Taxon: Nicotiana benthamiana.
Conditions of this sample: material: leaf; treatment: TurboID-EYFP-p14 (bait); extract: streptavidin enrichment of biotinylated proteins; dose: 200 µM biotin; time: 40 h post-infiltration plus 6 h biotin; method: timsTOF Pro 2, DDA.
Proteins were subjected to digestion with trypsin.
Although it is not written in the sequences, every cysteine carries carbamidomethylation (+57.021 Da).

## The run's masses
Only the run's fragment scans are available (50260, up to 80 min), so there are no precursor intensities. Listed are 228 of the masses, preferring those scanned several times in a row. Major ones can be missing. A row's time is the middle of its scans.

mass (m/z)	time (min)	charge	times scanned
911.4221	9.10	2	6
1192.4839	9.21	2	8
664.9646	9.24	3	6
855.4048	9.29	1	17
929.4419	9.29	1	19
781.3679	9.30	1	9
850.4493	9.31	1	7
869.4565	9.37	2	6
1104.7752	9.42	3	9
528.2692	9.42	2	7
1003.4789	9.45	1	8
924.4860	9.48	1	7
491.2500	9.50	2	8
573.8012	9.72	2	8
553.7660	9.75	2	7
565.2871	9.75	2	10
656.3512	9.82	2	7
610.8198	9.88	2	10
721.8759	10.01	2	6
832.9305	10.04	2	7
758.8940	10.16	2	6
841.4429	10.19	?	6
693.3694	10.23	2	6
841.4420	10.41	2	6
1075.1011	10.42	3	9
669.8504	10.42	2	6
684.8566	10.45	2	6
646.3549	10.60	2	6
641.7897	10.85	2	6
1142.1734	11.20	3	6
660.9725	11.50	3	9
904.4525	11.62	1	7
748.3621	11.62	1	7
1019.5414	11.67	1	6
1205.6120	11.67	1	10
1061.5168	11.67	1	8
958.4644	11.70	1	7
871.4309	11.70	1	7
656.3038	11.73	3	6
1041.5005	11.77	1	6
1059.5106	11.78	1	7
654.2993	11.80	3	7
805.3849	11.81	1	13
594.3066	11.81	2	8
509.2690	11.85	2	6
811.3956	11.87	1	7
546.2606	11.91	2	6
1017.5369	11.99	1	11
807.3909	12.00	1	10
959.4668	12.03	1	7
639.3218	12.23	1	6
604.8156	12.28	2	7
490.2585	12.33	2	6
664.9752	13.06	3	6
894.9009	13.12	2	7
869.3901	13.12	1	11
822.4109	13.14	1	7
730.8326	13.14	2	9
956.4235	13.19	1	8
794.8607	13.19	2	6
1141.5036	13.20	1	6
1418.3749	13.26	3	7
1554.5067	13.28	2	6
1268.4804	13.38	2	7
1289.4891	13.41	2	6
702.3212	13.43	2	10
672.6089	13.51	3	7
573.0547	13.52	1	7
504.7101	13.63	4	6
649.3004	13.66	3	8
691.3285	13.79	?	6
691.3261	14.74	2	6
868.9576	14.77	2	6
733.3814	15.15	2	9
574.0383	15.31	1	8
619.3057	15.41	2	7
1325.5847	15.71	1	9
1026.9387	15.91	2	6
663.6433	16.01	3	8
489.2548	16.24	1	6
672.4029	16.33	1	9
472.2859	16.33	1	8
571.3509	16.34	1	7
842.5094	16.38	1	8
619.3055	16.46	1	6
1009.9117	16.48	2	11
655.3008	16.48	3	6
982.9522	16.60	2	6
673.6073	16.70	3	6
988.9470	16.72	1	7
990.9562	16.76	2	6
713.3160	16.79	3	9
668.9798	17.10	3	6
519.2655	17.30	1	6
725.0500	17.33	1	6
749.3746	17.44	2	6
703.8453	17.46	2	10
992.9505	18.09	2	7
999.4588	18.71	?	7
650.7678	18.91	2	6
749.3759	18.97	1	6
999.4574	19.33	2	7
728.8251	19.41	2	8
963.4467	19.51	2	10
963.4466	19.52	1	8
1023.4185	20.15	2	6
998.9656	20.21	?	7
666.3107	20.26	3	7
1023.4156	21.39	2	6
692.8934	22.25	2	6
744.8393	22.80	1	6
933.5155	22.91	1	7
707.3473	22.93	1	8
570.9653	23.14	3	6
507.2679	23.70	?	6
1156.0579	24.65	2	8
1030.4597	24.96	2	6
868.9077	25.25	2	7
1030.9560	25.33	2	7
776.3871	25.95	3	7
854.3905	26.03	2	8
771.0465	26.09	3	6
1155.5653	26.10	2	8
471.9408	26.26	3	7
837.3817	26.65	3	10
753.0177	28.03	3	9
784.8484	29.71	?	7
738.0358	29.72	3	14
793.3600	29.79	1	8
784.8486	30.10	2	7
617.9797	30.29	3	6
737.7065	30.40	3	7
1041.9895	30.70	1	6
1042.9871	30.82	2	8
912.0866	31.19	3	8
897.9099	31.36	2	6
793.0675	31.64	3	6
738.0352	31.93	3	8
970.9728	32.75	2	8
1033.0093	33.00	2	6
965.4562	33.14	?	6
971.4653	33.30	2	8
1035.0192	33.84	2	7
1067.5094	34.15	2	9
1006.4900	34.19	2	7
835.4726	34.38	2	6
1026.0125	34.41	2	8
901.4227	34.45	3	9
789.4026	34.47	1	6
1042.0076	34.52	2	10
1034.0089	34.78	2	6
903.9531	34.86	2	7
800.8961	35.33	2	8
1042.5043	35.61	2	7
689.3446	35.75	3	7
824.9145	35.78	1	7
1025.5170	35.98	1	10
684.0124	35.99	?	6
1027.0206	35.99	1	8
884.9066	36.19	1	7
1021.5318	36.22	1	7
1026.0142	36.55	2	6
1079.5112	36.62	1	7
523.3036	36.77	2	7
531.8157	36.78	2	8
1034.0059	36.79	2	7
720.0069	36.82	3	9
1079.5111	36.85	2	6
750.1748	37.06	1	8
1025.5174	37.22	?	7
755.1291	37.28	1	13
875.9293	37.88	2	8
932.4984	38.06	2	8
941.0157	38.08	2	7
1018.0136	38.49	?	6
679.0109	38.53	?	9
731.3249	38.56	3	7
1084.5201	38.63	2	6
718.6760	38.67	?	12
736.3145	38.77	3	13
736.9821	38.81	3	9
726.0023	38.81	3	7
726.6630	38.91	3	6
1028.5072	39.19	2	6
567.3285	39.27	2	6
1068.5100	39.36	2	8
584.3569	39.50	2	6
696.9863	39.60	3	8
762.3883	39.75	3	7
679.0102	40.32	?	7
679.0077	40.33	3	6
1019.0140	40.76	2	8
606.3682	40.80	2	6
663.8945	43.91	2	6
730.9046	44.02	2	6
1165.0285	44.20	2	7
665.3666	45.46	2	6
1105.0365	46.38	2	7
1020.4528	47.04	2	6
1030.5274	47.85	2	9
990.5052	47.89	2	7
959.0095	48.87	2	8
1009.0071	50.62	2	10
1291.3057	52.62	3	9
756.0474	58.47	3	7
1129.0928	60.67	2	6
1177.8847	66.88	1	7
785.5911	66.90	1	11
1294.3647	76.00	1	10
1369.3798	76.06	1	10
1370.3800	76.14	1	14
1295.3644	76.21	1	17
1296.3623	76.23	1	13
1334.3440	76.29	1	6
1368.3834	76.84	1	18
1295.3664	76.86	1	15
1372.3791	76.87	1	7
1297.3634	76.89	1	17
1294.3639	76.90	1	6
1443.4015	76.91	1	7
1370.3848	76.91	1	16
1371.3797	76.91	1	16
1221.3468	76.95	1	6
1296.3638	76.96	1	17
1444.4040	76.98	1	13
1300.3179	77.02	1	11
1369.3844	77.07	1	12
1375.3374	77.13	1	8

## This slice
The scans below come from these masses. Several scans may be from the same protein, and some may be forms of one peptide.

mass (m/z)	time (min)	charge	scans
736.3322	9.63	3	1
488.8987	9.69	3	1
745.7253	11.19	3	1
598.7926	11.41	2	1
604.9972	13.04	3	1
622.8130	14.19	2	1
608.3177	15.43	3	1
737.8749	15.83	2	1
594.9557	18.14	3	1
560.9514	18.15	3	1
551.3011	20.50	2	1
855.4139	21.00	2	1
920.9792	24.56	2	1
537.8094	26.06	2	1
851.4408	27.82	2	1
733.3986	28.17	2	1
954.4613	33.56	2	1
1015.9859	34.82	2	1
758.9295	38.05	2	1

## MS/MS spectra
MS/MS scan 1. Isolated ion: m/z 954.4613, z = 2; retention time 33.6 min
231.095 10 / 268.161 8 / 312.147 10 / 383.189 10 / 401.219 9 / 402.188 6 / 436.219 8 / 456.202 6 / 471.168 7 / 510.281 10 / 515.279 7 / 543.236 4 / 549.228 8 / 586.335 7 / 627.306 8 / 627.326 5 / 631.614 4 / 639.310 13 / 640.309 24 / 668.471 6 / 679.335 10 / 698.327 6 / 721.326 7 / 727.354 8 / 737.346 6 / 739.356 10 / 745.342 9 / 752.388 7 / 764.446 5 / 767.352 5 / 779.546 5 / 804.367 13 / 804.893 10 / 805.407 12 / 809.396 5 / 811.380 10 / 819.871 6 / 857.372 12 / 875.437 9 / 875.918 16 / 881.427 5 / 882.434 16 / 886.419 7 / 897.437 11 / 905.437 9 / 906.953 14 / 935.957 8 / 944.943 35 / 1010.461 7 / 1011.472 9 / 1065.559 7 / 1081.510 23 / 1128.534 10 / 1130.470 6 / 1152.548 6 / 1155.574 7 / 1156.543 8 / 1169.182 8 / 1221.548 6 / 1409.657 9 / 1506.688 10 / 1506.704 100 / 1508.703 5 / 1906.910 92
Candidates, best first:
1. VAETPQEAAEEIETYAR via the M+1 peak 0.99
Assigned peaks:
231.095 10 ? / 268.161 8 ? / 312.147 10 ? / 383.189 10 b4-H2O / 401.219 9 ? / 402.188 6 ? / 436.219 8 ? / 456.202 6 ? / 471.168 7 ? / 510.281 10 ? / 515.279 7 ? / 543.236 4 ? / 549.228 8 ? / 586.335 7 ? / 627.306 8 ? / 627.326 5 ? / 631.614 4 ? / 639.310 13 y5 / 640.309 24 y5 M+1 / 668.471 6 ? / 679.335 10 ? / 698.327 6 ? / 721.326 7 ? / 727.354 8 ? / 737.346 6 b7-H2O / 739.356 10 ? / 745.342 9 y13-NH3++ / 752.388 7 y6 / 764.446 5 ? / 767.352 5 ? / 779.546 5 ? / 804.367 13 y14++ / 804.893 10 ? / 805.407 12 ? / 809.396 5 ? / 811.380 10 ? / 819.871 6 ? / 857.372 12 ? / 875.437 9 ? / 875.918 16 ? / 881.427 5 y7 / 882.434 16 y7 M+1 / 886.419 7 ? / 897.437 11 b9 / 905.437 9 ? / 906.953 14 ? / 935.957 8 ? / 944.943 35 parent-H2O++ / 1010.461 7 y8 / 1011.472 9 y8 M+1 / 1065.559 7 ? / 1081.510 23 y9 / 1128.534 10 ? / 1130.470 6 ? / 1152.548 6 y10 / 1155.574 7 ? / 1156.543 8 ? / 1169.182 8 ? / 1221.548 6 ? / 1409.657 9 y12 / 1506.688 10 ? / 1506.704 100 y13 / 1508.703 5 ? / 1906.910 92 ?

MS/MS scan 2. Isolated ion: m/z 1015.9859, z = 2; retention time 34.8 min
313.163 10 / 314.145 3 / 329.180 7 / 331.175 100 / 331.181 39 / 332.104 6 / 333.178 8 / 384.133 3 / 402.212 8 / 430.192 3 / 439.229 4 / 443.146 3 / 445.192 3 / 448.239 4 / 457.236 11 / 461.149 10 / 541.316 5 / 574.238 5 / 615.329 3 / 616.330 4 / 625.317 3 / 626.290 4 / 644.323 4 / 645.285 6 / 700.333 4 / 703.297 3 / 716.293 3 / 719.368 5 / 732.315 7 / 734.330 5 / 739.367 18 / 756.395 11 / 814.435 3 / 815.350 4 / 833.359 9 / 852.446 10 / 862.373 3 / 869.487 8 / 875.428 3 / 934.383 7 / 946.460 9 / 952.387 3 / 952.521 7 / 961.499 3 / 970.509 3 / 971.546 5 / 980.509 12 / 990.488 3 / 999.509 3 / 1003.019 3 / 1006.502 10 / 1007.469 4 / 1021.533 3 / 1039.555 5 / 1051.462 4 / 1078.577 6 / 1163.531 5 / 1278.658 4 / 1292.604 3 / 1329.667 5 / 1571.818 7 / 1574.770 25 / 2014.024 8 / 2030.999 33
Candidates, best first:
1. SDEEIQSYVQLYQDSVK 0.99
Assigned peaks:
313.163 10 ? / 314.145 3 ? / 329.180 7 ? / 331.175 100 ? / 331.181 39 ? / 332.104 6 b3 / 333.178 8 ? / 384.133 3 ? / 402.212 8 ? / 430.192 3 ? / 439.229 4 ? / 443.146 3 b4-H2O / 445.192 3 ? / 448.239 4 y4 / 457.236 11 ? / 461.149 10 b4 / 541.316 5 ? / 574.238 5 b5 / 615.329 3 ? / 616.330 4 ? / 625.317 3 ? / 626.290 4 ? / 644.323 4 ? / 645.285 6 ? / 700.333 4 ? / 703.297 3 ? / 716.293 3 ? / 719.368 5 ? / 732.315 7 ? / 734.330 5 ? / 739.367 18 y6 / 756.395 11 ? / 814.435 3 ? / 815.350 4 ? / 833.359 9 ? / 852.446 10 y7 / 862.373 3 ? / 869.487 8 ? / 875.428 3 ? / 934.383 7 b8-H2O / 946.460 9 ? / 952.387 3 b8 / 952.521 7 ? / 961.499 3 ? / 970.509 3 ? / 971.546 5 ? / 980.509 12 y8 / 990.488 3 ? / 999.509 3 ? / 1003.019 3 ? / 1006.502 10 ? / 1007.469 4 parent-NH3++ / 1021.533 3 ? / 1039.555 5 ? / 1051.462 4 b9 / 1078.577 6 ? / 1163.531 5 ? / 1278.658 4 ? / 1292.604 3 b11 / 1329.667 5 y11 / 1571.818 7 ? / 1574.770 25 ? / 2014.024 8 ? / 2030.999 33 ?

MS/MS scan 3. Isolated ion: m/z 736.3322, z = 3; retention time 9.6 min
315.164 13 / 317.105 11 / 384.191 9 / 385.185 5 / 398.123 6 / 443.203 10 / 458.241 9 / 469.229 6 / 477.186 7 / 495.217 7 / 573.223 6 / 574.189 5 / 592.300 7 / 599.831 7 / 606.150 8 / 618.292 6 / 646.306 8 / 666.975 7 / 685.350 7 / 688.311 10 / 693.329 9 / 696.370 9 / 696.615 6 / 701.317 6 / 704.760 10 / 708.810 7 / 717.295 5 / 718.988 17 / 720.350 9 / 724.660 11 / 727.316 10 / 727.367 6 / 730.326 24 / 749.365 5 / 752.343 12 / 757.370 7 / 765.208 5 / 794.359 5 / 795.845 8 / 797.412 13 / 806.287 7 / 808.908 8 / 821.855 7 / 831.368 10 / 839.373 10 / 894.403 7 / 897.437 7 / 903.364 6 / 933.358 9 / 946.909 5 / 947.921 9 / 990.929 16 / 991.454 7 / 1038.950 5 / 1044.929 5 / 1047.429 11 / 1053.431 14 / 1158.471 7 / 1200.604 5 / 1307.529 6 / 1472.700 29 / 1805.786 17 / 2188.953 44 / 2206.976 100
Candidates, best first:
1. LNSSQSSSGDNTDSSEVHLSR 0.90
Assigned peaks:
315.164 13 b3 / 317.105 11 ? / 384.191 9 b4-H2O / 385.185 5 ? / 398.123 6 ? / 443.203 10 ? / 458.241 9 ? / 469.229 6 ? / 477.186 7 ? / 495.217 7 ? / 573.223 6 ? / 574.189 5 ? / 592.300 7 ? / 599.831 7 ? / 606.150 8 ? / 618.292 6 ? / 646.306 8 ? / 666.975 7 ? / 685.350 7 ? / 688.311 10 ? / 693.329 9 ? / 696.370 9 ? / 696.615 6 ? / 701.317 6 ? / 704.760 10 ? / 708.810 7 y13++ / 717.295 5 ? / 718.988 17 ? / 720.350 9 ? / 724.660 11 ? / 727.316 10 ? / 727.367 6 ? / 730.326 24 parent-H2O+++ / 749.365 5 ? / 752.343 12 y14++ / 757.370 7 ? / 765.208 5 ? / 794.359 5 ? / 795.845 8 y15++ / 797.412 13 ? / 806.287 7 ? / 808.908 8 ? / 821.855 7 ? / 831.368 10 ? / 839.373 10 y16++ / 894.403 7 y17-H2O++ / 897.437 7 y8-NH3 / 903.364 6 ? / 933.358 9 ? / 946.909 5 y18++ / 947.921 9 ? / 990.929 16 ? / 991.454 7 ? / 1038.950 5 y20-NH3++ / 1044.929 5 ? / 1047.429 11 y20++ / 1053.431 14 ? / 1158.471 7 ? / 1200.604 5 ? / 1307.529 6 ? / 1472.700 29 ? / 1805.786 17 y17 / 2188.953 44 ? / 2206.976 100 parent

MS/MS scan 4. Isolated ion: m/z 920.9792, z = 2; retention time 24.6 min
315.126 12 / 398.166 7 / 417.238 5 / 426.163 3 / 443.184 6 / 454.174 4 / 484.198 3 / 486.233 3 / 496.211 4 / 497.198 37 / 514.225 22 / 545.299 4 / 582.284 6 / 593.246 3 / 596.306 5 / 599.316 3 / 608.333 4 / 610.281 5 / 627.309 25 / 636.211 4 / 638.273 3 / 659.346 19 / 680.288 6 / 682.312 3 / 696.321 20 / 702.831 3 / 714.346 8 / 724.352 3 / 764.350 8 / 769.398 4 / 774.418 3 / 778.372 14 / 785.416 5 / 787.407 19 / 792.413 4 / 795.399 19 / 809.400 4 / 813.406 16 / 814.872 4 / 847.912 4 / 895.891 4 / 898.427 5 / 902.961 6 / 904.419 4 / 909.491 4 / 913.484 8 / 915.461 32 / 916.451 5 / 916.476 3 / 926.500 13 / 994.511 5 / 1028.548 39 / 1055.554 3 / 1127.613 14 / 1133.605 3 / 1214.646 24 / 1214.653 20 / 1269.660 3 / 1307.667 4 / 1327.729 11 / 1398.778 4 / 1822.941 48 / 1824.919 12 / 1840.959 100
Candidates, best first:
1. QADQAISVLQQNQELR 0.99
Assigned peaks:
315.126 12 b3 / 398.166 7 ? / 417.238 5 y3 / 426.163 3 b4-NH3 / 443.184 6 b4 / 454.174 4 ? / 484.198 3 ? / 486.233 3 a5 / 496.211 4 b5-H2O / 497.198 37 b5-NH3 / 514.225 22 b5 / 545.299 4 y4 / 582.284 6 ? / 593.246 3 ? / 596.306 5 ? / 599.316 3 y10-NH3++ / 608.333 4 ? / 610.281 5 b6-NH3 / 627.309 25 b6 / 636.211 4 ? / 638.273 3 ? / 659.346 19 y5 / 680.288 6 ? / 682.312 3 ? / 696.321 20 b7-H2O / 702.831 3 ? / 714.346 8 b7 / 724.352 3 ? / 764.350 8 ? / 769.398 4 y6-H2O / 774.418 3 ? / 778.372 14 ? / 785.416 5 a8 / 787.407 19 y6 / 792.413 4 ? / 795.399 19 b8-H2O / 809.400 4 ? / 813.406 16 b8 / 814.872 4 ? / 847.912 4 ? / 895.891 4 ? / 898.427 5 y7-NH3 / 902.961 6 ? / 904.419 4 ? / 909.491 4 ? / 913.484 8 ? / 915.461 32 y7 / 916.451 5 ? / 916.476 3 ? / 926.500 13 b9 / 994.511 5 ? / 1028.548 39 y8 / 1055.554 3 ? / 1127.613 14 y9 / 1133.605 3 ? / 1214.646 24 y10 / 1214.653 20 ? / 1269.660 3 ? / 1307.667 4 ? / 1327.729 11 y11 / 1398.778 4 y12 / 1822.941 48 ? / 1824.919 12 ? / 1840.959 100 parent

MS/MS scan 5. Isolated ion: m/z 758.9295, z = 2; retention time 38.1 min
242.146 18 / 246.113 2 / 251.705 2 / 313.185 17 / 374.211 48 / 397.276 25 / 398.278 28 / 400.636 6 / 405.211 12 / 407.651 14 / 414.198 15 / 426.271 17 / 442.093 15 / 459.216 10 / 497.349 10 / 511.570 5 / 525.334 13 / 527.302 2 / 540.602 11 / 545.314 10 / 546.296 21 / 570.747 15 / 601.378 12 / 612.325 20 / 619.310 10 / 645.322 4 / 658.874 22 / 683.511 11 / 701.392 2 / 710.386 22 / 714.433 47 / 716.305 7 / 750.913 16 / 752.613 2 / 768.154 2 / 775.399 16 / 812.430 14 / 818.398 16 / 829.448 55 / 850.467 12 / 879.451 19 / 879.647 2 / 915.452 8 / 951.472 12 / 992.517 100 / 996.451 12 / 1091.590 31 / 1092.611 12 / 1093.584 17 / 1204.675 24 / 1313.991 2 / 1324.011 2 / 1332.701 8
Candidates, best first:
1. AIGALVYDNLIAQR 0.99
Assigned peaks:
242.146 18 b3 / 246.113 2 ? / 251.705 2 ? / 313.185 17 b4 / 374.211 48 y3 / 397.276 25 ? / 398.278 28 a5 / 400.636 6 ? / 405.211 12 ? / 407.651 14 ? / 414.198 15 ? / 426.271 17 b5 / 442.093 15 ? / 459.216 10 ? / 497.349 10 ? / 511.570 5 ? / 525.334 13 b6 / 527.302 2 ? / 540.602 11 ? / 545.314 10 ? / 546.296 21 y9++ / 570.747 15 ? / 601.378 12 ? / 612.325 20 ? / 619.310 10 ? / 645.322 4 ? / 658.874 22 ? / 683.511 11 ? / 701.392 2 ? / 710.386 22 ? / 714.433 47 y6 / 716.305 7 ? / 750.913 16 ? / 752.613 2 ? / 768.154 2 ? / 775.399 16 ? / 812.430 14 y7-NH3 / 818.398 16 ? / 829.448 55 y7 / 850.467 12 ? / 879.451 19 ? / 879.647 2 ? / 915.452 8 ? / 951.472 12 ? / 992.517 100 y8 / 996.451 12 ? / 1091.590 31 y9 / 1092.611 12 ? / 1093.584 17 ? / 1204.675 24 y10 / 1313.991 2 ? / 1324.011 2 ? / 1332.701 8 y12

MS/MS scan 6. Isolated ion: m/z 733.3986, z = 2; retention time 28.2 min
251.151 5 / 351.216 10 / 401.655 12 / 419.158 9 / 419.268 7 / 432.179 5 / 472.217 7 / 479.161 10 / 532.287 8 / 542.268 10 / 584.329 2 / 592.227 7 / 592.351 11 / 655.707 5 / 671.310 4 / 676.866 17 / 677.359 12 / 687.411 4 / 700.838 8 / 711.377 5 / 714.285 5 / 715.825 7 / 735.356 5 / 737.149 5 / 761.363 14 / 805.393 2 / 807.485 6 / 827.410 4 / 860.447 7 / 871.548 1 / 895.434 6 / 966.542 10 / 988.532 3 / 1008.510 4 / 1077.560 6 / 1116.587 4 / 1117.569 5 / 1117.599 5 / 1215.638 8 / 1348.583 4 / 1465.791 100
Candidates, best first:
1. IHVELLEDQLEK 0.99
Assigned peaks:
251.151 5 b2 / 351.216 10 ? / 401.655 12 ? / 419.158 9 ? / 419.268 7 ? / 432.179 5 ? / 472.217 7 ? / 479.161 10 ? / 532.287 8 ? / 542.268 10 ? / 584.329 2 ? / 592.227 7 ? / 592.351 11 b5 / 655.707 5 ? / 671.310 4 ? / 676.866 17 y11++ / 677.359 12 ? / 687.411 4 b6-H2O / 700.838 8 ? / 711.377 5 ? / 714.285 5 ? / 715.825 7 ? / 735.356 5 ? / 737.149 5 ? / 761.363 14 y6 / 805.393 2 ? / 807.485 6 ? / 827.410 4 ? / 860.447 7 ? / 871.548 1 ? / 895.434 6 ? / 966.542 10 ? / 988.532 3 ? / 1008.510 4 ? / 1077.560 6 b9 / 1116.587 4 y9 / 1117.569 5 ? / 1117.599 5 y9 M+1 / 1215.638 8 y10 / 1348.583 4 ? / 1465.791 100 parent

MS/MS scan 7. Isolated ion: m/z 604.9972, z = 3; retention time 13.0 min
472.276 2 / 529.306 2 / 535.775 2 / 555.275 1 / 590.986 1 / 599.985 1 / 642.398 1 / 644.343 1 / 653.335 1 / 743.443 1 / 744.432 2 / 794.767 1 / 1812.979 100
Candidates, best first: no reliable match

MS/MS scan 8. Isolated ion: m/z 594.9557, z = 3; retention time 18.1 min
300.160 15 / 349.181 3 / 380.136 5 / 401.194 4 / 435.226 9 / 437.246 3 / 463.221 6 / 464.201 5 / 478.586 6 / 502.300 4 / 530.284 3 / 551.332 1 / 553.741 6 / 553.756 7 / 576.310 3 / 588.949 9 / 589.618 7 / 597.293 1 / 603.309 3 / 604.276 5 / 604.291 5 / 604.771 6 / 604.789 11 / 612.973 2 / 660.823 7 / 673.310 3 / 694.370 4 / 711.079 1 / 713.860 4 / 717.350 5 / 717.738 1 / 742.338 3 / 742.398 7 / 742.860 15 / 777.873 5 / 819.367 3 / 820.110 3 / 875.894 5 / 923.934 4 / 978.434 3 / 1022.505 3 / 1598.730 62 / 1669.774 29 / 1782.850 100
Candidates, best first:
1. LADYLTEREDIDSSR 0.99
Assigned peaks:
300.160 15 b3 / 349.181 3 y3 / 380.136 5 ? / 401.194 4 ? / 435.226 9 a4 / 437.246 3 ? / 463.221 6 b4 / 464.201 5 y4 / 478.586 6 ? / 502.300 4 ? / 530.284 3 ? / 551.332 1 ? / 553.741 6 ? / 553.756 7 y9++ / 576.310 3 b5 / 588.949 9 parent-H2O+++ / 589.618 7 ? / 597.293 1 ? / 603.309 3 ? / 604.276 5 y10++ / 604.291 5 ? / 604.771 6 ? / 604.789 11 ? / 612.973 2 ? / 660.823 7 y11++ / 673.310 3 ? / 694.370 4 ? / 711.079 1 ? / 713.860 4 ? / 717.350 5 ? / 717.738 1 ? / 742.338 3 ? / 742.398 7 ? / 742.860 15 ? / 777.873 5 ? / 819.367 3 ? / 820.110 3 ? / 875.894 5 ? / 923.934 4 ? / 978.434 3 ? / 1022.505 3 ? / 1598.730 62 y13 / 1669.774 29 y14 / 1782.850 100 parent

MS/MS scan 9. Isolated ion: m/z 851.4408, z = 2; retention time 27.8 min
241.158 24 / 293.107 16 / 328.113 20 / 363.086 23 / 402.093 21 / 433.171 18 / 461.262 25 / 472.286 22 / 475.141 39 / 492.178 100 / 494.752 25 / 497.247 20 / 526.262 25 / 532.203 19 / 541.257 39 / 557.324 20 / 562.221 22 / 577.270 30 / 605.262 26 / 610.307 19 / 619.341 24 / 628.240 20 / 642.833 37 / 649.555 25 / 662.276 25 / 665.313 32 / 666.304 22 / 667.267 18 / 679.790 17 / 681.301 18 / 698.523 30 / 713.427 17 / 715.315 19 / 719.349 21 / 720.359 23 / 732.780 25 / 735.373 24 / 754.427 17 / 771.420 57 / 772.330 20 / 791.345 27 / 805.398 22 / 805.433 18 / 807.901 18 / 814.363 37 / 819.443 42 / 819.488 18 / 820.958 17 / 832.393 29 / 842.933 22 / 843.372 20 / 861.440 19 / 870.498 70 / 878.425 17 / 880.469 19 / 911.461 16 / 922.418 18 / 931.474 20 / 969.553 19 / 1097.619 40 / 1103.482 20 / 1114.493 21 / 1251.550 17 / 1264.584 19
Candidates, best first:
1. TNEM[Oxidation]IQVVEAPDIVK 0.90
Assigned peaks:
241.158 24 ? / 293.107 16 ? / 328.113 20 b3-NH3 / 363.086 23 ? / 402.093 21 ? / 433.171 18 ? / 461.262 25 ? / 472.286 22 ? / 475.141 39 b4-NH3 / 492.178 100 b4 / 494.752 25 ? / 497.247 20 ? / 526.262 25 ? / 532.203 19 ? / 541.257 39 ? / 557.324 20 ? / 562.221 22 ? / 577.270 30 a5 / 605.262 26 b5 / 610.307 19 ? / 619.341 24 ? / 628.240 20 ? / 642.833 37 ? / 649.555 25 ? / 662.276 25 ? / 665.313 32 ? / 666.304 22 ? / 667.267 18 ? / 679.790 17 ? / 681.301 18 ? / 698.523 30 ? / 713.427 17 ? / 715.315 19 b6-H2O / 719.349 21 ? / 720.359 23 ? / 732.780 25 ? / 735.373 24 y13-NH3++ / 754.427 17 ? / 771.420 57 y7 / 772.330 20 ? / 791.345 27 ? / 805.398 22 ? / 805.433 18 ? / 807.901 18 ? / 814.363 37 b7-H2O / 819.443 42 parent-CH4SO++ / 819.488 18 ? / 820.958 17 ? / 832.393 29 b7 / 842.933 22 parent-NH3++ / 843.372 20 ? / 861.440 19 ? / 870.498 70 y8 / 878.425 17 ? / 880.469 19 ? / 911.461 16 ? / 922.418 18 ? / 931.474 20 ? / 969.553 19 y9 / 1097.619 40 y10 / 1103.482 20 ? / 1114.493 21 b10-NH3 / 1251.550 17 ? / 1264.584 19 ?

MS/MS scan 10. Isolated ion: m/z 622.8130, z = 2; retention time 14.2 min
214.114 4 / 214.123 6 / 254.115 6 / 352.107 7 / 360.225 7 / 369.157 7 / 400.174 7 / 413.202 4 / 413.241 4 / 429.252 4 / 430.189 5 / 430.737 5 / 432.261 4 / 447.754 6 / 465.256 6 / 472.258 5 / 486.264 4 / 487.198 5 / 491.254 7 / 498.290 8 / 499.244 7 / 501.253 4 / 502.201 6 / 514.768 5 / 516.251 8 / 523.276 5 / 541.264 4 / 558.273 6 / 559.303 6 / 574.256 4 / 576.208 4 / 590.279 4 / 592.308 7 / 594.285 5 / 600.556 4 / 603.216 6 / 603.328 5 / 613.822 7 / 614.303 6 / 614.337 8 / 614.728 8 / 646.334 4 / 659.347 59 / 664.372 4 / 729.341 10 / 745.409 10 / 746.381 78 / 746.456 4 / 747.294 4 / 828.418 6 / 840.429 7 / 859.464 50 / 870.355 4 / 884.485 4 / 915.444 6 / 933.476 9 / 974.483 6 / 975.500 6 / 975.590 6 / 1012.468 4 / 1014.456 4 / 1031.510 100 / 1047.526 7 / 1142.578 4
Candidates, best first:
1. NVGDLSGGELQR 0.90
Assigned peaks:
214.114 4 ? / 214.123 6 ? / 254.115 6 b3-NH3 / 352.107 7 ? / 360.225 7 ? / 369.157 7 ? / 400.174 7 ? / 413.202 4 ? / 413.241 4 ? / 429.252 4 ? / 430.189 5 ? / 430.737 5 ? / 432.261 4 ? / 447.754 6 ? / 465.256 6 ? / 472.258 5 ? / 486.264 4 ? / 487.198 5 ? / 491.254 7 ? / 498.290 8 ? / 499.244 7 b5 / 501.253 4 ? / 502.201 6 ? / 514.768 5 ? / 516.251 8 y10++ / 523.276 5 ? / 541.264 4 ? / 558.273 6 ? / 559.303 6 ? / 574.256 4 ? / 576.208 4 ? / 590.279 4 ? / 592.308 7 ? / 594.285 5 ? / 600.556 4 ? / 603.216 6 ? / 603.328 5 ? / 613.822 7 parent-H2O++ / 614.303 6 parent-NH3++ / 614.337 8 ? / 614.728 8 ? / 646.334 4 ? / 659.347 59 y6 / 664.372 4 ? / 729.341 10 y7-NH3 / 745.409 10 ? / 746.381 78 y7 / 746.456 4 ? / 747.294 4 ? / 828.418 6 ? / 840.429 7 ? / 859.464 50 y8 / 870.355 4 ? / 884.485 4 ? / 915.444 6 ? / 933.476 9 ? / 974.483 6 y9 / 975.500 6 ? / 975.590 6 ? / 1012.468 4 ? / 1014.456 4 ? / 1031.510 100 y10 / 1047.526 7 ? / 1142.578 4 ?

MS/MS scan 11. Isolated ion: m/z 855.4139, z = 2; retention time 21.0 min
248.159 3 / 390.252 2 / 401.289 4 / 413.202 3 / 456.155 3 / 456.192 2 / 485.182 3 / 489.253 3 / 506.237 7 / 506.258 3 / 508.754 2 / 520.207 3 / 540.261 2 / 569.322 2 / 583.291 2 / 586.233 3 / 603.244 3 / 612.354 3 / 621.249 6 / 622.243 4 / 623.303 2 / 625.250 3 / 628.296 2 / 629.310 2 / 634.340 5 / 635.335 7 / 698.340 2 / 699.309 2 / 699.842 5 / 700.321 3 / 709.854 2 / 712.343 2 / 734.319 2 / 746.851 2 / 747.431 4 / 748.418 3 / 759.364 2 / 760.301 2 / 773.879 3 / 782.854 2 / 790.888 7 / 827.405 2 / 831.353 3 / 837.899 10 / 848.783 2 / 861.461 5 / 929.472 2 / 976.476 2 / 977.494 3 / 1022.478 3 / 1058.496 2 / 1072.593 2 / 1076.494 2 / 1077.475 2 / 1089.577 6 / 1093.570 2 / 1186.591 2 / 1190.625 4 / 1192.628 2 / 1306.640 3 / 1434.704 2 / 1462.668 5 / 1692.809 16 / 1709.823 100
Candidates, best first:
1. EFQDTLDNLKEETK 0.99
Assigned peaks:
248.159 3 y2 / 390.252 2 ? / 401.289 4 ? / 413.202 3 ? / 456.155 3 ? / 456.192 2 ? / 485.182 3 ? / 489.253 3 ? / 506.237 7 y4 / 506.258 3 ? / 508.754 2 ? / 520.207 3 b4 / 540.261 2 ? / 569.322 2 ? / 583.291 2 ? / 586.233 3 ? / 603.244 3 b5-H2O / 612.354 3 ? / 621.249 6 b5 / 622.243 4 ? / 623.303 2 ? / 625.250 3 ? / 628.296 2 ? / 629.310 2 ? / 634.340 5 y5 / 635.335 7 ? / 698.340 2 ? / 699.309 2 ? / 699.842 5 ? / 700.321 3 ? / 709.854 2 ? / 712.343 2 ? / 734.319 2 ? / 746.851 2 ? / 747.431 4 y6 / 748.418 3 ? / 759.364 2 ? / 760.301 2 ? / 773.879 3 ? / 782.854 2 ? / 790.888 7 y13++ / 827.405 2 ? / 831.353 3 b7-H2O / 837.899 10 ? / 848.783 2 ? / 861.461 5 y7 / 929.472 2 ? / 976.476 2 y8 / 977.494 3 ? / 1022.478 3 ? / 1058.496 2 b9-H2O / 1072.593 2 ? / 1076.494 2 b9 / 1077.475 2 ? / 1089.577 6 y9 / 1093.570 2 ? / 1186.591 2 b10-H2O / 1190.625 4 y10 / 1192.628 2 ? / 1306.640 3 ? / 1434.704 2 ? / 1462.668 5 b12 / 1692.809 16 ? / 1709.823 100 parent

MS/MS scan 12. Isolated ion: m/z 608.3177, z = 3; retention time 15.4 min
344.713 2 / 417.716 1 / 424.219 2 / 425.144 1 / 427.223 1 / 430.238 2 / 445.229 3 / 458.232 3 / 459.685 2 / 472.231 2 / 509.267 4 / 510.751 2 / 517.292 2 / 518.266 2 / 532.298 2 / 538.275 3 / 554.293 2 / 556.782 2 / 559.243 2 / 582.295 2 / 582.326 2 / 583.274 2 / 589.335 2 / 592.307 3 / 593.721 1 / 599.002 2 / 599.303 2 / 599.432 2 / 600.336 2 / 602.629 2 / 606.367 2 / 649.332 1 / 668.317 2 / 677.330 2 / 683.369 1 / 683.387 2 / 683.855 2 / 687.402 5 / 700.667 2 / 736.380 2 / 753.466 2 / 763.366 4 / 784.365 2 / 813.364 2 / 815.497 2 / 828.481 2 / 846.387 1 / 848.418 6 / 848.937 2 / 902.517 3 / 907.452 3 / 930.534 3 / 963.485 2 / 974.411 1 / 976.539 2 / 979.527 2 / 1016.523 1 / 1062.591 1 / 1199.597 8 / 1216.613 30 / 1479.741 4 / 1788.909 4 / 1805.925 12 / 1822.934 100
Candidates, best first:
1. KDVDAAYMNKVELQAK 0.70
2. something else 0.30
Assigned peaks:
344.713 2 ? / 417.716 1 ? / 424.219 2 ? / 425.144 1 ? / 427.223 1 ? / 430.238 2 ? / 445.229 3 ? / 458.232 3 b4 / 459.685 2 ? / 472.231 2 ? / 509.267 4 ? / 510.751 2 ? / 517.292 2 ? / 518.266 2 ? / 532.298 2 ? / 538.275 3 ? / 554.293 2 ? / 556.782 2 ? / 559.243 2 ? / 582.295 2 b6-H2O / 582.326 2 ? / 583.274 2 b6-NH3 / 589.335 2 ? / 592.307 3 ? / 593.721 1 ? / 599.002 2 ? / 599.303 2 ? / 599.432 2 ? / 600.336 2 ? / 602.629 2 ? / 606.367 2 ? / 649.332 1 ? / 668.317 2 ? / 677.330 2 ? / 683.369 1 y12++ / 683.387 2 ? / 683.855 2 ? / 687.402 5 y6 / 700.667 2 ? / 736.380 2 ? / 753.466 2 ? / 763.366 4 b7 / 784.365 2 ? / 813.364 2 ? / 815.497 2 y7 / 828.481 2 ? / 846.387 1 ? / 848.418 6 ? / 848.937 2 ? / 902.517 3 ? / 907.452 3 ? / 930.534 3 ? / 963.485 2 ? / 974.411 1 ? / 976.539 2 ? / 979.527 2 ? / 1016.523 1 ? / 1062.591 1 ? / 1199.597 8 ? / 1216.613 30 ? / 1479.741 4 ? / 1788.909 4 ? / 1805.925 12 ? / 1822.934 100 ?

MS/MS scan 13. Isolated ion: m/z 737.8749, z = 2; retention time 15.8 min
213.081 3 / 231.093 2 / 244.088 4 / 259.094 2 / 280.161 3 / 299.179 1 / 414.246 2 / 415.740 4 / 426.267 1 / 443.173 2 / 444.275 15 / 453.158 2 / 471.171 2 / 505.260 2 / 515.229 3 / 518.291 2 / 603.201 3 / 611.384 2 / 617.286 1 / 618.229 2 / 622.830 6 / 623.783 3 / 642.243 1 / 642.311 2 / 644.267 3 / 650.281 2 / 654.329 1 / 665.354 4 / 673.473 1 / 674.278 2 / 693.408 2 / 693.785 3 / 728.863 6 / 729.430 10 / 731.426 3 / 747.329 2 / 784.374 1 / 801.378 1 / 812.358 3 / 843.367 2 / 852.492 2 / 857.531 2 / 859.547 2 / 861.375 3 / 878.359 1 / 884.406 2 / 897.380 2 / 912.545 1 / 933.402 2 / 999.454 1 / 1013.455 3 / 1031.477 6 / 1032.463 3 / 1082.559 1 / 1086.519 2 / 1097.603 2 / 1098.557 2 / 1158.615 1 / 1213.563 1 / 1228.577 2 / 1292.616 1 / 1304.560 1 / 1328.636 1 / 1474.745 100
Candidates, best first:
1. ETEEEKWVPVTK 0.90
Assigned peaks:
213.081 3 ? / 231.093 2 b2 / 244.088 4 ? / 259.094 2 ? / 280.161 3 ? / 299.179 1 ? / 414.246 2 ? / 415.740 4 ? / 426.267 1 y4-H2O / 443.173 2 ? / 444.275 15 y4 / 453.158 2 ? / 471.171 2 b4-H2O / 505.260 2 ? / 515.229 3 ? / 518.291 2 ? / 603.201 3 ? / 611.384 2 ? / 617.286 1 ? / 618.229 2 b5 / 622.830 6 y10++ / 623.783 3 ? / 642.243 1 ? / 642.311 2 ? / 644.267 3 ? / 650.281 2 ? / 654.329 1 ? / 665.354 4 ? / 673.473 1 ? / 674.278 2 ? / 693.408 2 ? / 693.785 3 ? / 728.863 6 parent-H2O++ / 729.430 10 y6 / 731.426 3 ? / 747.329 2 ? / 784.374 1 ? / 801.378 1 ? / 812.358 3 ? / 843.367 2 ? / 852.492 2 ? / 857.531 2 y7 / 859.547 2 ? / 861.375 3 ? / 878.359 1 ? / 884.406 2 ? / 897.380 2 ? / 912.545 1 ? / 933.402 2 ? / 999.454 1 ? / 1013.455 3 b8-H2O / 1031.477 6 b8 / 1032.463 3 ? / 1082.559 1 ? / 1086.519 2 ? / 1097.603 2 y9-H2O / 1098.557 2 ? / 1158.615 1 ? / 1213.563 1 ? / 1228.577 2 ? / 1292.616 1 ? / 1304.560 1 ? / 1328.636 1 b11 / 1474.745 100 parent

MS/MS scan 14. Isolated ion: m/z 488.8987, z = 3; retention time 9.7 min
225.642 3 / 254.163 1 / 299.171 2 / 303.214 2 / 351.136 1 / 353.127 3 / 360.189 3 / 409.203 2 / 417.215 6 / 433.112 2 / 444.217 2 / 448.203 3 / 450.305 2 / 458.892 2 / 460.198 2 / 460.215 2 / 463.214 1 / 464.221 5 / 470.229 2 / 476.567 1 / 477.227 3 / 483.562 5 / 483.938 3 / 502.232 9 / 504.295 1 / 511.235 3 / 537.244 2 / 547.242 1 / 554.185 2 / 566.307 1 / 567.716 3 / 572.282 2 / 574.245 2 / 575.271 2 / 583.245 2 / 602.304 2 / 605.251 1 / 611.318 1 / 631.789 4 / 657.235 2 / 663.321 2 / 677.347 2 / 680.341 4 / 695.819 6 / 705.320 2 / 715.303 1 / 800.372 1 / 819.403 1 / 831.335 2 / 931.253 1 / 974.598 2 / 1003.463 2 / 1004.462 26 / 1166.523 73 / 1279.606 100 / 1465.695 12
Candidates, best first:
1. GQLYGEHDDFKR 0.99
Assigned peaks:
225.642 3 y3++ / 254.163 1 ? / 299.171 2 b3 / 303.214 2 y2 / 351.136 1 ? / 353.127 3 ? / 360.189 3 ? / 409.203 2 y6++ / 417.215 6 ? / 433.112 2 ? / 444.217 2 b4-H2O / 448.203 3 ? / 450.305 2 ? / 458.892 2 ? / 460.198 2 ? / 460.215 2 ? / 463.214 1 ? / 464.221 5 ? / 470.229 2 ? / 476.567 1 ? / 477.227 3 ? / 483.562 5 ? / 483.938 3 ? / 502.232 9 y8++ / 504.295 1 ? / 511.235 3 ? / 537.244 2 ? / 547.242 1 ? / 554.185 2 ? / 566.307 1 ? / 567.716 3 ? / 572.282 2 ? / 574.245 2 ? / 575.271 2 ? / 583.245 2 ? / 602.304 2 ? / 605.251 1 ? / 611.318 1 ? / 631.789 4 y10-NH3++ / 657.235 2 ? / 663.321 2 y5-NH3 / 677.347 2 ? / 680.341 4 y5 / 695.819 6 y11-NH3++ / 705.320 2 ? / 715.303 1 ? / 800.372 1 y6-NH3 / 819.403 1 ? / 831.335 2 ? / 931.253 1 ? / 974.598 2 ? / 1003.463 2 y8 / 1004.462 26 ? / 1166.523 73 y9 / 1279.606 100 y10 / 1465.695 12 ?

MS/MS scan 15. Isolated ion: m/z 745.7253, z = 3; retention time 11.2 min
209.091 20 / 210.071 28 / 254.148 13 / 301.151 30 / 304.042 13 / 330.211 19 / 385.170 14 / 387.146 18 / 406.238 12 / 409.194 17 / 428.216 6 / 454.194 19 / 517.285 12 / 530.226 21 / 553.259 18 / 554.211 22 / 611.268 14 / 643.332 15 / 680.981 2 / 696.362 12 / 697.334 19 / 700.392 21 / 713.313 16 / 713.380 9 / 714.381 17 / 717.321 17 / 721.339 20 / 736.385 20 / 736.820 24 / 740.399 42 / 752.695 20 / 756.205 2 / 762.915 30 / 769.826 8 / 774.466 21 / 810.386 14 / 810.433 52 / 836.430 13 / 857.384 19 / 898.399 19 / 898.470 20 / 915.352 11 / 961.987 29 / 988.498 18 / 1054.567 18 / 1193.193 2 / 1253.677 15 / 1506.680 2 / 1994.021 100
Candidates, best first:
1. QLAQAEAAAEADKKPPVDTGPK 0.60
2. something else 0.40
Assigned peaks:
209.091 20 ? / 210.071 28 ? / 254.148 13 ? / 301.151 30 ? / 304.042 13 ? / 330.211 19 ? / 385.170 14 ? / 387.146 18 ? / 406.238 12 ? / 409.194 17 ? / 428.216 6 ? / 454.194 19 ? / 517.285 12 ? / 530.226 21 ? / 553.259 18 ? / 554.211 22 ? / 611.268 14 ? / 643.332 15 ? / 680.981 2 ? / 696.362 12 y7-NH3 / 697.334 19 ? / 700.392 21 ? / 713.313 16 ? / 713.380 9 y7 / 714.381 17 ? / 717.321 17 ? / 721.339 20 ? / 736.385 20 ? / 736.820 24 ? / 740.399 42 ? / 752.695 20 ? / 756.205 2 ? / 762.915 30 ? / 769.826 8 ? / 774.466 21 ? / 810.386 14 ? / 810.433 52 y8 / 836.430 13 b9-H2O / 857.384 19 ? / 898.399 19 ? / 898.470 20 ? / 915.352 11 ? / 961.987 29 y19++ / 988.498 18 y20-H2O++ / 1054.567 18 ? / 1193.193 2 ? / 1253.677 15 ? / 1506.680 2 ? / 1994.021 100 y20

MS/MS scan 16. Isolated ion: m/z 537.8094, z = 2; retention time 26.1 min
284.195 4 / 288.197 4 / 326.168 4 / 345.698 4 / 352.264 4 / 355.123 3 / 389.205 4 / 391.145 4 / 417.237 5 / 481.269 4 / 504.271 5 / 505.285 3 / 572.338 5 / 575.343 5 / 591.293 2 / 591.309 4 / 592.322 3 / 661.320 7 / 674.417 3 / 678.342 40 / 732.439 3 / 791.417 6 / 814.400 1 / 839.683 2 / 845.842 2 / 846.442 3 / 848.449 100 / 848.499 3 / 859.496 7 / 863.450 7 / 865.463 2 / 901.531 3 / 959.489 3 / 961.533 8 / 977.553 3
Candidates, best first:
1. LLGLSSSEIR 0.99
Assigned peaks:
284.195 4 b3 / 288.197 4 ? / 326.168 4 ? / 345.698 4 ? / 352.264 4 ? / 355.123 3 ? / 389.205 4 ? / 391.145 4 int(SSSE) / 417.237 5 ? / 481.269 4 y9++ / 504.271 5 y4 / 505.285 3 ? / 572.338 5 ? / 575.343 5 ? / 591.293 2 ? / 591.309 4 y5 / 592.322 3 ? / 661.320 7 y6-NH3 / 674.417 3 ? / 678.342 40 y6 / 732.439 3 ? / 791.417 6 y7 / 814.400 1 ? / 839.683 2 ? / 845.842 2 ? / 846.442 3 ? / 848.449 100 y8 / 848.499 3 ? / 859.496 7 ? / 863.450 7 ? / 865.463 2 ? / 901.531 3 ? / 959.489 3 ? / 961.533 8 y9 / 977.553 3 ?

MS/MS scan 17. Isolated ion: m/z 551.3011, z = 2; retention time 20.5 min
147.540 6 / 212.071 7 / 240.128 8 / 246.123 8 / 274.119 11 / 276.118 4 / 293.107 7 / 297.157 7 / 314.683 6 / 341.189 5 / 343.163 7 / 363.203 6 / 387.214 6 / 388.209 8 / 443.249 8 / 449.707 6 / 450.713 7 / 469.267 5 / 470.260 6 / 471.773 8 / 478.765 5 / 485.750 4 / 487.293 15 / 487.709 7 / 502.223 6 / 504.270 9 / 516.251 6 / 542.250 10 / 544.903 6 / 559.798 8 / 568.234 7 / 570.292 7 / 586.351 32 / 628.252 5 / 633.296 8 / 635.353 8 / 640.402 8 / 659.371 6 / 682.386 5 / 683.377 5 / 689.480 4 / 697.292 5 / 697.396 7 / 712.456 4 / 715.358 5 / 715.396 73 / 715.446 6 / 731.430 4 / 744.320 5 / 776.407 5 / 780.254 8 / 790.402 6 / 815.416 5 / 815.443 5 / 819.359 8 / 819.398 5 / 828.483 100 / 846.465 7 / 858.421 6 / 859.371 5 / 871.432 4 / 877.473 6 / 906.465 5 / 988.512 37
Candidates, best first:
1. LCIEVTPAAK 0.98
Assigned peaks:
147.540 6 ? / 212.071 7 ? / 240.128 8 ? / 246.123 8 a2 / 274.119 11 b2 / 276.118 4 ? / 293.107 7 ? / 297.157 7 ? / 314.683 6 ? / 341.189 5 ? / 343.163 7 ? / 363.203 6 ? / 387.214 6 ? / 388.209 8 ? / 443.249 8 int(IEVT) / 449.707 6 ? / 450.713 7 ? / 469.267 5 ? / 470.260 6 y5-NH3 / 471.773 8 ? / 478.765 5 ? / 485.750 4 y9-H2O++ / 487.293 15 y5 / 487.709 7 ? / 502.223 6 ? / 504.270 9 ? / 516.251 6 b4 / 542.250 10 ? / 544.903 6 ? / 559.798 8 ? / 568.234 7 ? / 570.292 7 ? / 586.351 32 y6 / 628.252 5 ? / 633.296 8 ? / 635.353 8 ? / 640.402 8 ? / 659.371 6 ? / 682.386 5 ? / 683.377 5 ? / 689.480 4 ? / 697.292 5 ? / 697.396 7 y7-H2O / 712.456 4 ? / 715.358 5 ? / 715.396 73 y7 / 715.446 6 ? / 731.430 4 ? / 744.320 5 ? / 776.407 5 ? / 780.254 8 ? / 790.402 6 ? / 815.416 5 ? / 815.443 5 ? / 819.359 8 ? / 819.398 5 ? / 828.483 100 y8 / 846.465 7 ? / 858.421 6 ? / 859.371 5 ? / 871.432 4 ? / 877.473 6 ? / 906.465 5 ? / 988.512 37 y9

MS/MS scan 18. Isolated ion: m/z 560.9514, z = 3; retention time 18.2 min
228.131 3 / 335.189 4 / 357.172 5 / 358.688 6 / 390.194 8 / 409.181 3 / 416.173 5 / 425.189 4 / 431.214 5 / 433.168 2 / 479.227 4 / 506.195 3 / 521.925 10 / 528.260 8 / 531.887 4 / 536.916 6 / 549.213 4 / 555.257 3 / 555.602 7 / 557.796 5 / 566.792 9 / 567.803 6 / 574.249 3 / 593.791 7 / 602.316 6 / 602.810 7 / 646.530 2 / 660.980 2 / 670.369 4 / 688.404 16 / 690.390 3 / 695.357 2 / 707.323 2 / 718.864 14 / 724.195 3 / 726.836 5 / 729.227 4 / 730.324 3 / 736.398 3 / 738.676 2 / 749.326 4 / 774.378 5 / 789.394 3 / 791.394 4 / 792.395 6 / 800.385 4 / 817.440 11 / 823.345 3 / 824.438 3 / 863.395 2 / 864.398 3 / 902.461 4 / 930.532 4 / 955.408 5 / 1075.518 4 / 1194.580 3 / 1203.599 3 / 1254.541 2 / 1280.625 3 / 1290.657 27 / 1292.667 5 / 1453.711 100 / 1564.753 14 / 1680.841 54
Candidates, best first:
1. VQYSASDIEGKLENK 0.99
Assigned peaks:
228.131 3 b2 / 335.189 4 ? / 357.172 5 ? / 358.688 6 ? / 390.194 8 y3 / 409.181 3 ? / 416.173 5 ? / 425.189 4 ? / 431.214 5 ? / 433.168 2 ? / 479.227 4 ? / 506.195 3 ? / 521.925 10 ? / 528.260 8 ? / 531.887 4 ? / 536.916 6 ? / 549.213 4 ? / 555.257 3 ? / 555.602 7 ? / 557.796 5 y10-H2O++ / 566.792 9 y10++ / 567.803 6 ? / 574.249 3 ? / 593.791 7 y11-NH3++ / 602.316 6 y11++ / 602.810 7 ? / 646.530 2 ? / 660.980 2 ? / 670.369 4 ? / 688.404 16 y6 / 690.390 3 ? / 695.357 2 ? / 707.323 2 ? / 718.864 14 ? / 724.195 3 ? / 726.836 5 ? / 729.227 4 ? / 730.324 3 ? / 736.398 3 ? / 738.676 2 ? / 749.326 4 ? / 774.378 5 ? / 789.394 3 ? / 791.394 4 y14++ / 792.395 6 ? / 800.385 4 ? / 817.440 11 y7 / 823.345 3 ? / 824.438 3 ? / 863.395 2 ? / 864.398 3 b8 / 902.461 4 ? / 930.532 4 y8 / 955.408 5 ? / 1075.518 4 ? / 1194.580 3 ? / 1203.599 3 y11 / 1254.541 2 ? / 1280.625 3 ? / 1290.657 27 y12 / 1292.667 5 ? / 1453.711 100 y13 / 1564.753 14 y14-NH3 / 1680.841 54 parent

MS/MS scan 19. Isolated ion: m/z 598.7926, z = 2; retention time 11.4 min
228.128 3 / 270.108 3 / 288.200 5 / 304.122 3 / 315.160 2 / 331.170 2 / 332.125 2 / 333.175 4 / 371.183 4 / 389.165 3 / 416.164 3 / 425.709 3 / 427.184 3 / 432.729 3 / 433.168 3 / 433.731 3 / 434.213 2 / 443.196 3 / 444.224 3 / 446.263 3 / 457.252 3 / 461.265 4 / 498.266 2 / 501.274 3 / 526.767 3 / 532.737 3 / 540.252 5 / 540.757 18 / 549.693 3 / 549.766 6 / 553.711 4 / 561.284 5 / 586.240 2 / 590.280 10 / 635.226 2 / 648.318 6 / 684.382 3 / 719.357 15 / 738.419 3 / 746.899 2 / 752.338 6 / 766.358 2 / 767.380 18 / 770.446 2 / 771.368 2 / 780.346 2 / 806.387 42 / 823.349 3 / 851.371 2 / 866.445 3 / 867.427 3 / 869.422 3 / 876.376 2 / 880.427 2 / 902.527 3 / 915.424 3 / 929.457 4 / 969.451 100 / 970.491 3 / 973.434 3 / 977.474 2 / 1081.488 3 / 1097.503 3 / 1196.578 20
Relative to scan 18, the neutral mass is about 484.26 Da lighter. Moved by the same mass: that scan's y7 to 333.175 (y3 here), y8 to 446.263 (y4 here), y12 to 806.387 (y8 here), y13 to 969.451 (y9 here).
Candidates, best first:
1. VQYSASDIEGK 0.99
Assigned peaks:
228.128 3 ? / 270.108 3 ? / 288.200 5 ? / 304.122 3 ? / 315.160 2 y3-H2O / 331.170 2 ? / 332.125 2 ? / 333.175 4 y3 / 371.183 4 ? / 389.165 3 ? / 416.164 3 ? / 425.709 3 ? / 427.184 3 ? / 432.729 3 ? / 433.168 3 ? / 433.731 3 ? / 434.213 2 ? / 443.196 3 ? / 444.224 3 ? / 446.263 3 y4 / 457.252 3 ? / 461.265 4 ? / 498.266 2 ? / 501.274 3 ? / 526.767 3 ? / 532.737 3 ? / 540.252 5 y10-H2O++ / 540.757 18 ? / 549.693 3 ? / 549.766 6 ? / 553.711 4 ? / 561.284 5 y5 / 586.240 2 ? / 590.280 10 parent-NH3++ / 635.226 2 ? / 648.318 6 y6 / 684.382 3 ? / 719.357 15 y7 / 738.419 3 ? / 746.899 2 ? / 752.338 6 ? / 766.358 2 ? / 767.380 18 ? / 770.446 2 ? / 771.368 2 ? / 780.346 2 ? / 806.387 42 y8 / 823.349 3 ? / 851.371 2 ? / 866.445 3 ? / 867.427 3 ? / 869.422 3 ? / 876.376 2 ? / 880.427 2 ? / 902.527 3 ? / 915.424 3 ? / 929.457 4 ? / 969.451 100 y9 / 970.491 3 ? / 973.434 3 ? / 977.474 2 ? / 1081.488 3 ? / 1097.503 3 y10 / 1196.578 20 parent

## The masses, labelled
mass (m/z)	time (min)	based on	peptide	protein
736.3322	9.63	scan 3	LNSSQSSSGDNTDSSEVHLSR	Cohesin subunit SA-3 (A0A1U7VAH0)
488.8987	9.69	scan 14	GQLYGEHDDFKR	starch synthase (A0A1U7WEH3)
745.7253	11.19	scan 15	QLAQAEAAAEADKKPPVDTGPK (uncertain)	Vesicle-associated protein 4-1-like (A0A1U7VLA9), if the peptide is right
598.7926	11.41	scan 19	VQYSASDIEGK	starch synthase (A0A1U7WEH3)
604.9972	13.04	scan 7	unknown	-
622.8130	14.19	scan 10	NVGDLSGGELQR	ABC transporter E family member 2 (A0A1U7VX02)
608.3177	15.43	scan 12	KDVDAAYMNKVELQAK (uncertain)	KRT6B of Homo sapiens (or a close relative), a contaminant, if the peptide is right
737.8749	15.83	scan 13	ETEEEKWVPVTK	Small ribosomal subunit protein uS5 (A0A1U7Y544)
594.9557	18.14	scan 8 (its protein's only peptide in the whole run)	LADYLTEREDIDSSR	Uncharacterized protein LOC104209961 (A0A1U7V5N5) (rests on one peptide)
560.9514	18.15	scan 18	VQYSASDIEGKLENK	starch synthase (A0A1U7WEH3)
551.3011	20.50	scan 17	LCIEVTPAAK	ABC transporter E family member 2 (A0A1U7VX02)
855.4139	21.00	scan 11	EFQDTLDNLKEETK	starch synthase (A0A1U7WEH3)
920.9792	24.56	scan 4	QADQAISVLQQNQELR	starch synthase (A0A1U7WEH3)
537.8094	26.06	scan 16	LLGLSSSEIR	starch synthase (A0A1U7WEH3)
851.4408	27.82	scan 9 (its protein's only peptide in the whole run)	TNEM[Oxidation]IQVVEAPDIVK	Probable plastid-lipid-associated protein 8, chloroplastic (A0A1U7VDI0) (rests on one peptide)
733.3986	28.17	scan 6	IHVELLEDQLEK	starch synthase (A0A1U7WEH3)
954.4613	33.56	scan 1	VAETPQEAAEEIETYAR via the M+1 peak	ABC transporter E family member 2 (A0A1U7VX02)
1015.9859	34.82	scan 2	SDEEIQSYVQLYQDSVK	starch synthase (A0A1U7WEH3)
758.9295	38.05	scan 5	AIGALVYDNLIAQR	Cohesin subunit SA-3 (A0A1U7VAH0)

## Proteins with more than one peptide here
- Scans 1, 10 and 17: 3 peptides of ABC transporter E family member 2 (LOC104221556, A0A1U7VX02, Nicotiana sylvestris). These scans cover residues 38-47, 214-225 and 334-350 of its 606 residues.
- Scans 2, 4, 6, 11, 14, 16, 18 and 19: 8 peptides of starch synthase (LOC104225521, A0A1U7WEH3, Nicotiana sylvestris). These scans cover residues 197-208, 334-349, 393-423, 604-615, 774-788 and 794-803 of its 1002 residues.
- Scans 3 and 5: 2 peptides of Cohesin subunit SA-3 (LOC104214069, A0A1U7VAH0, Nicotiana sylvestris). These scans cover residues 426-460 of its 1119 residues.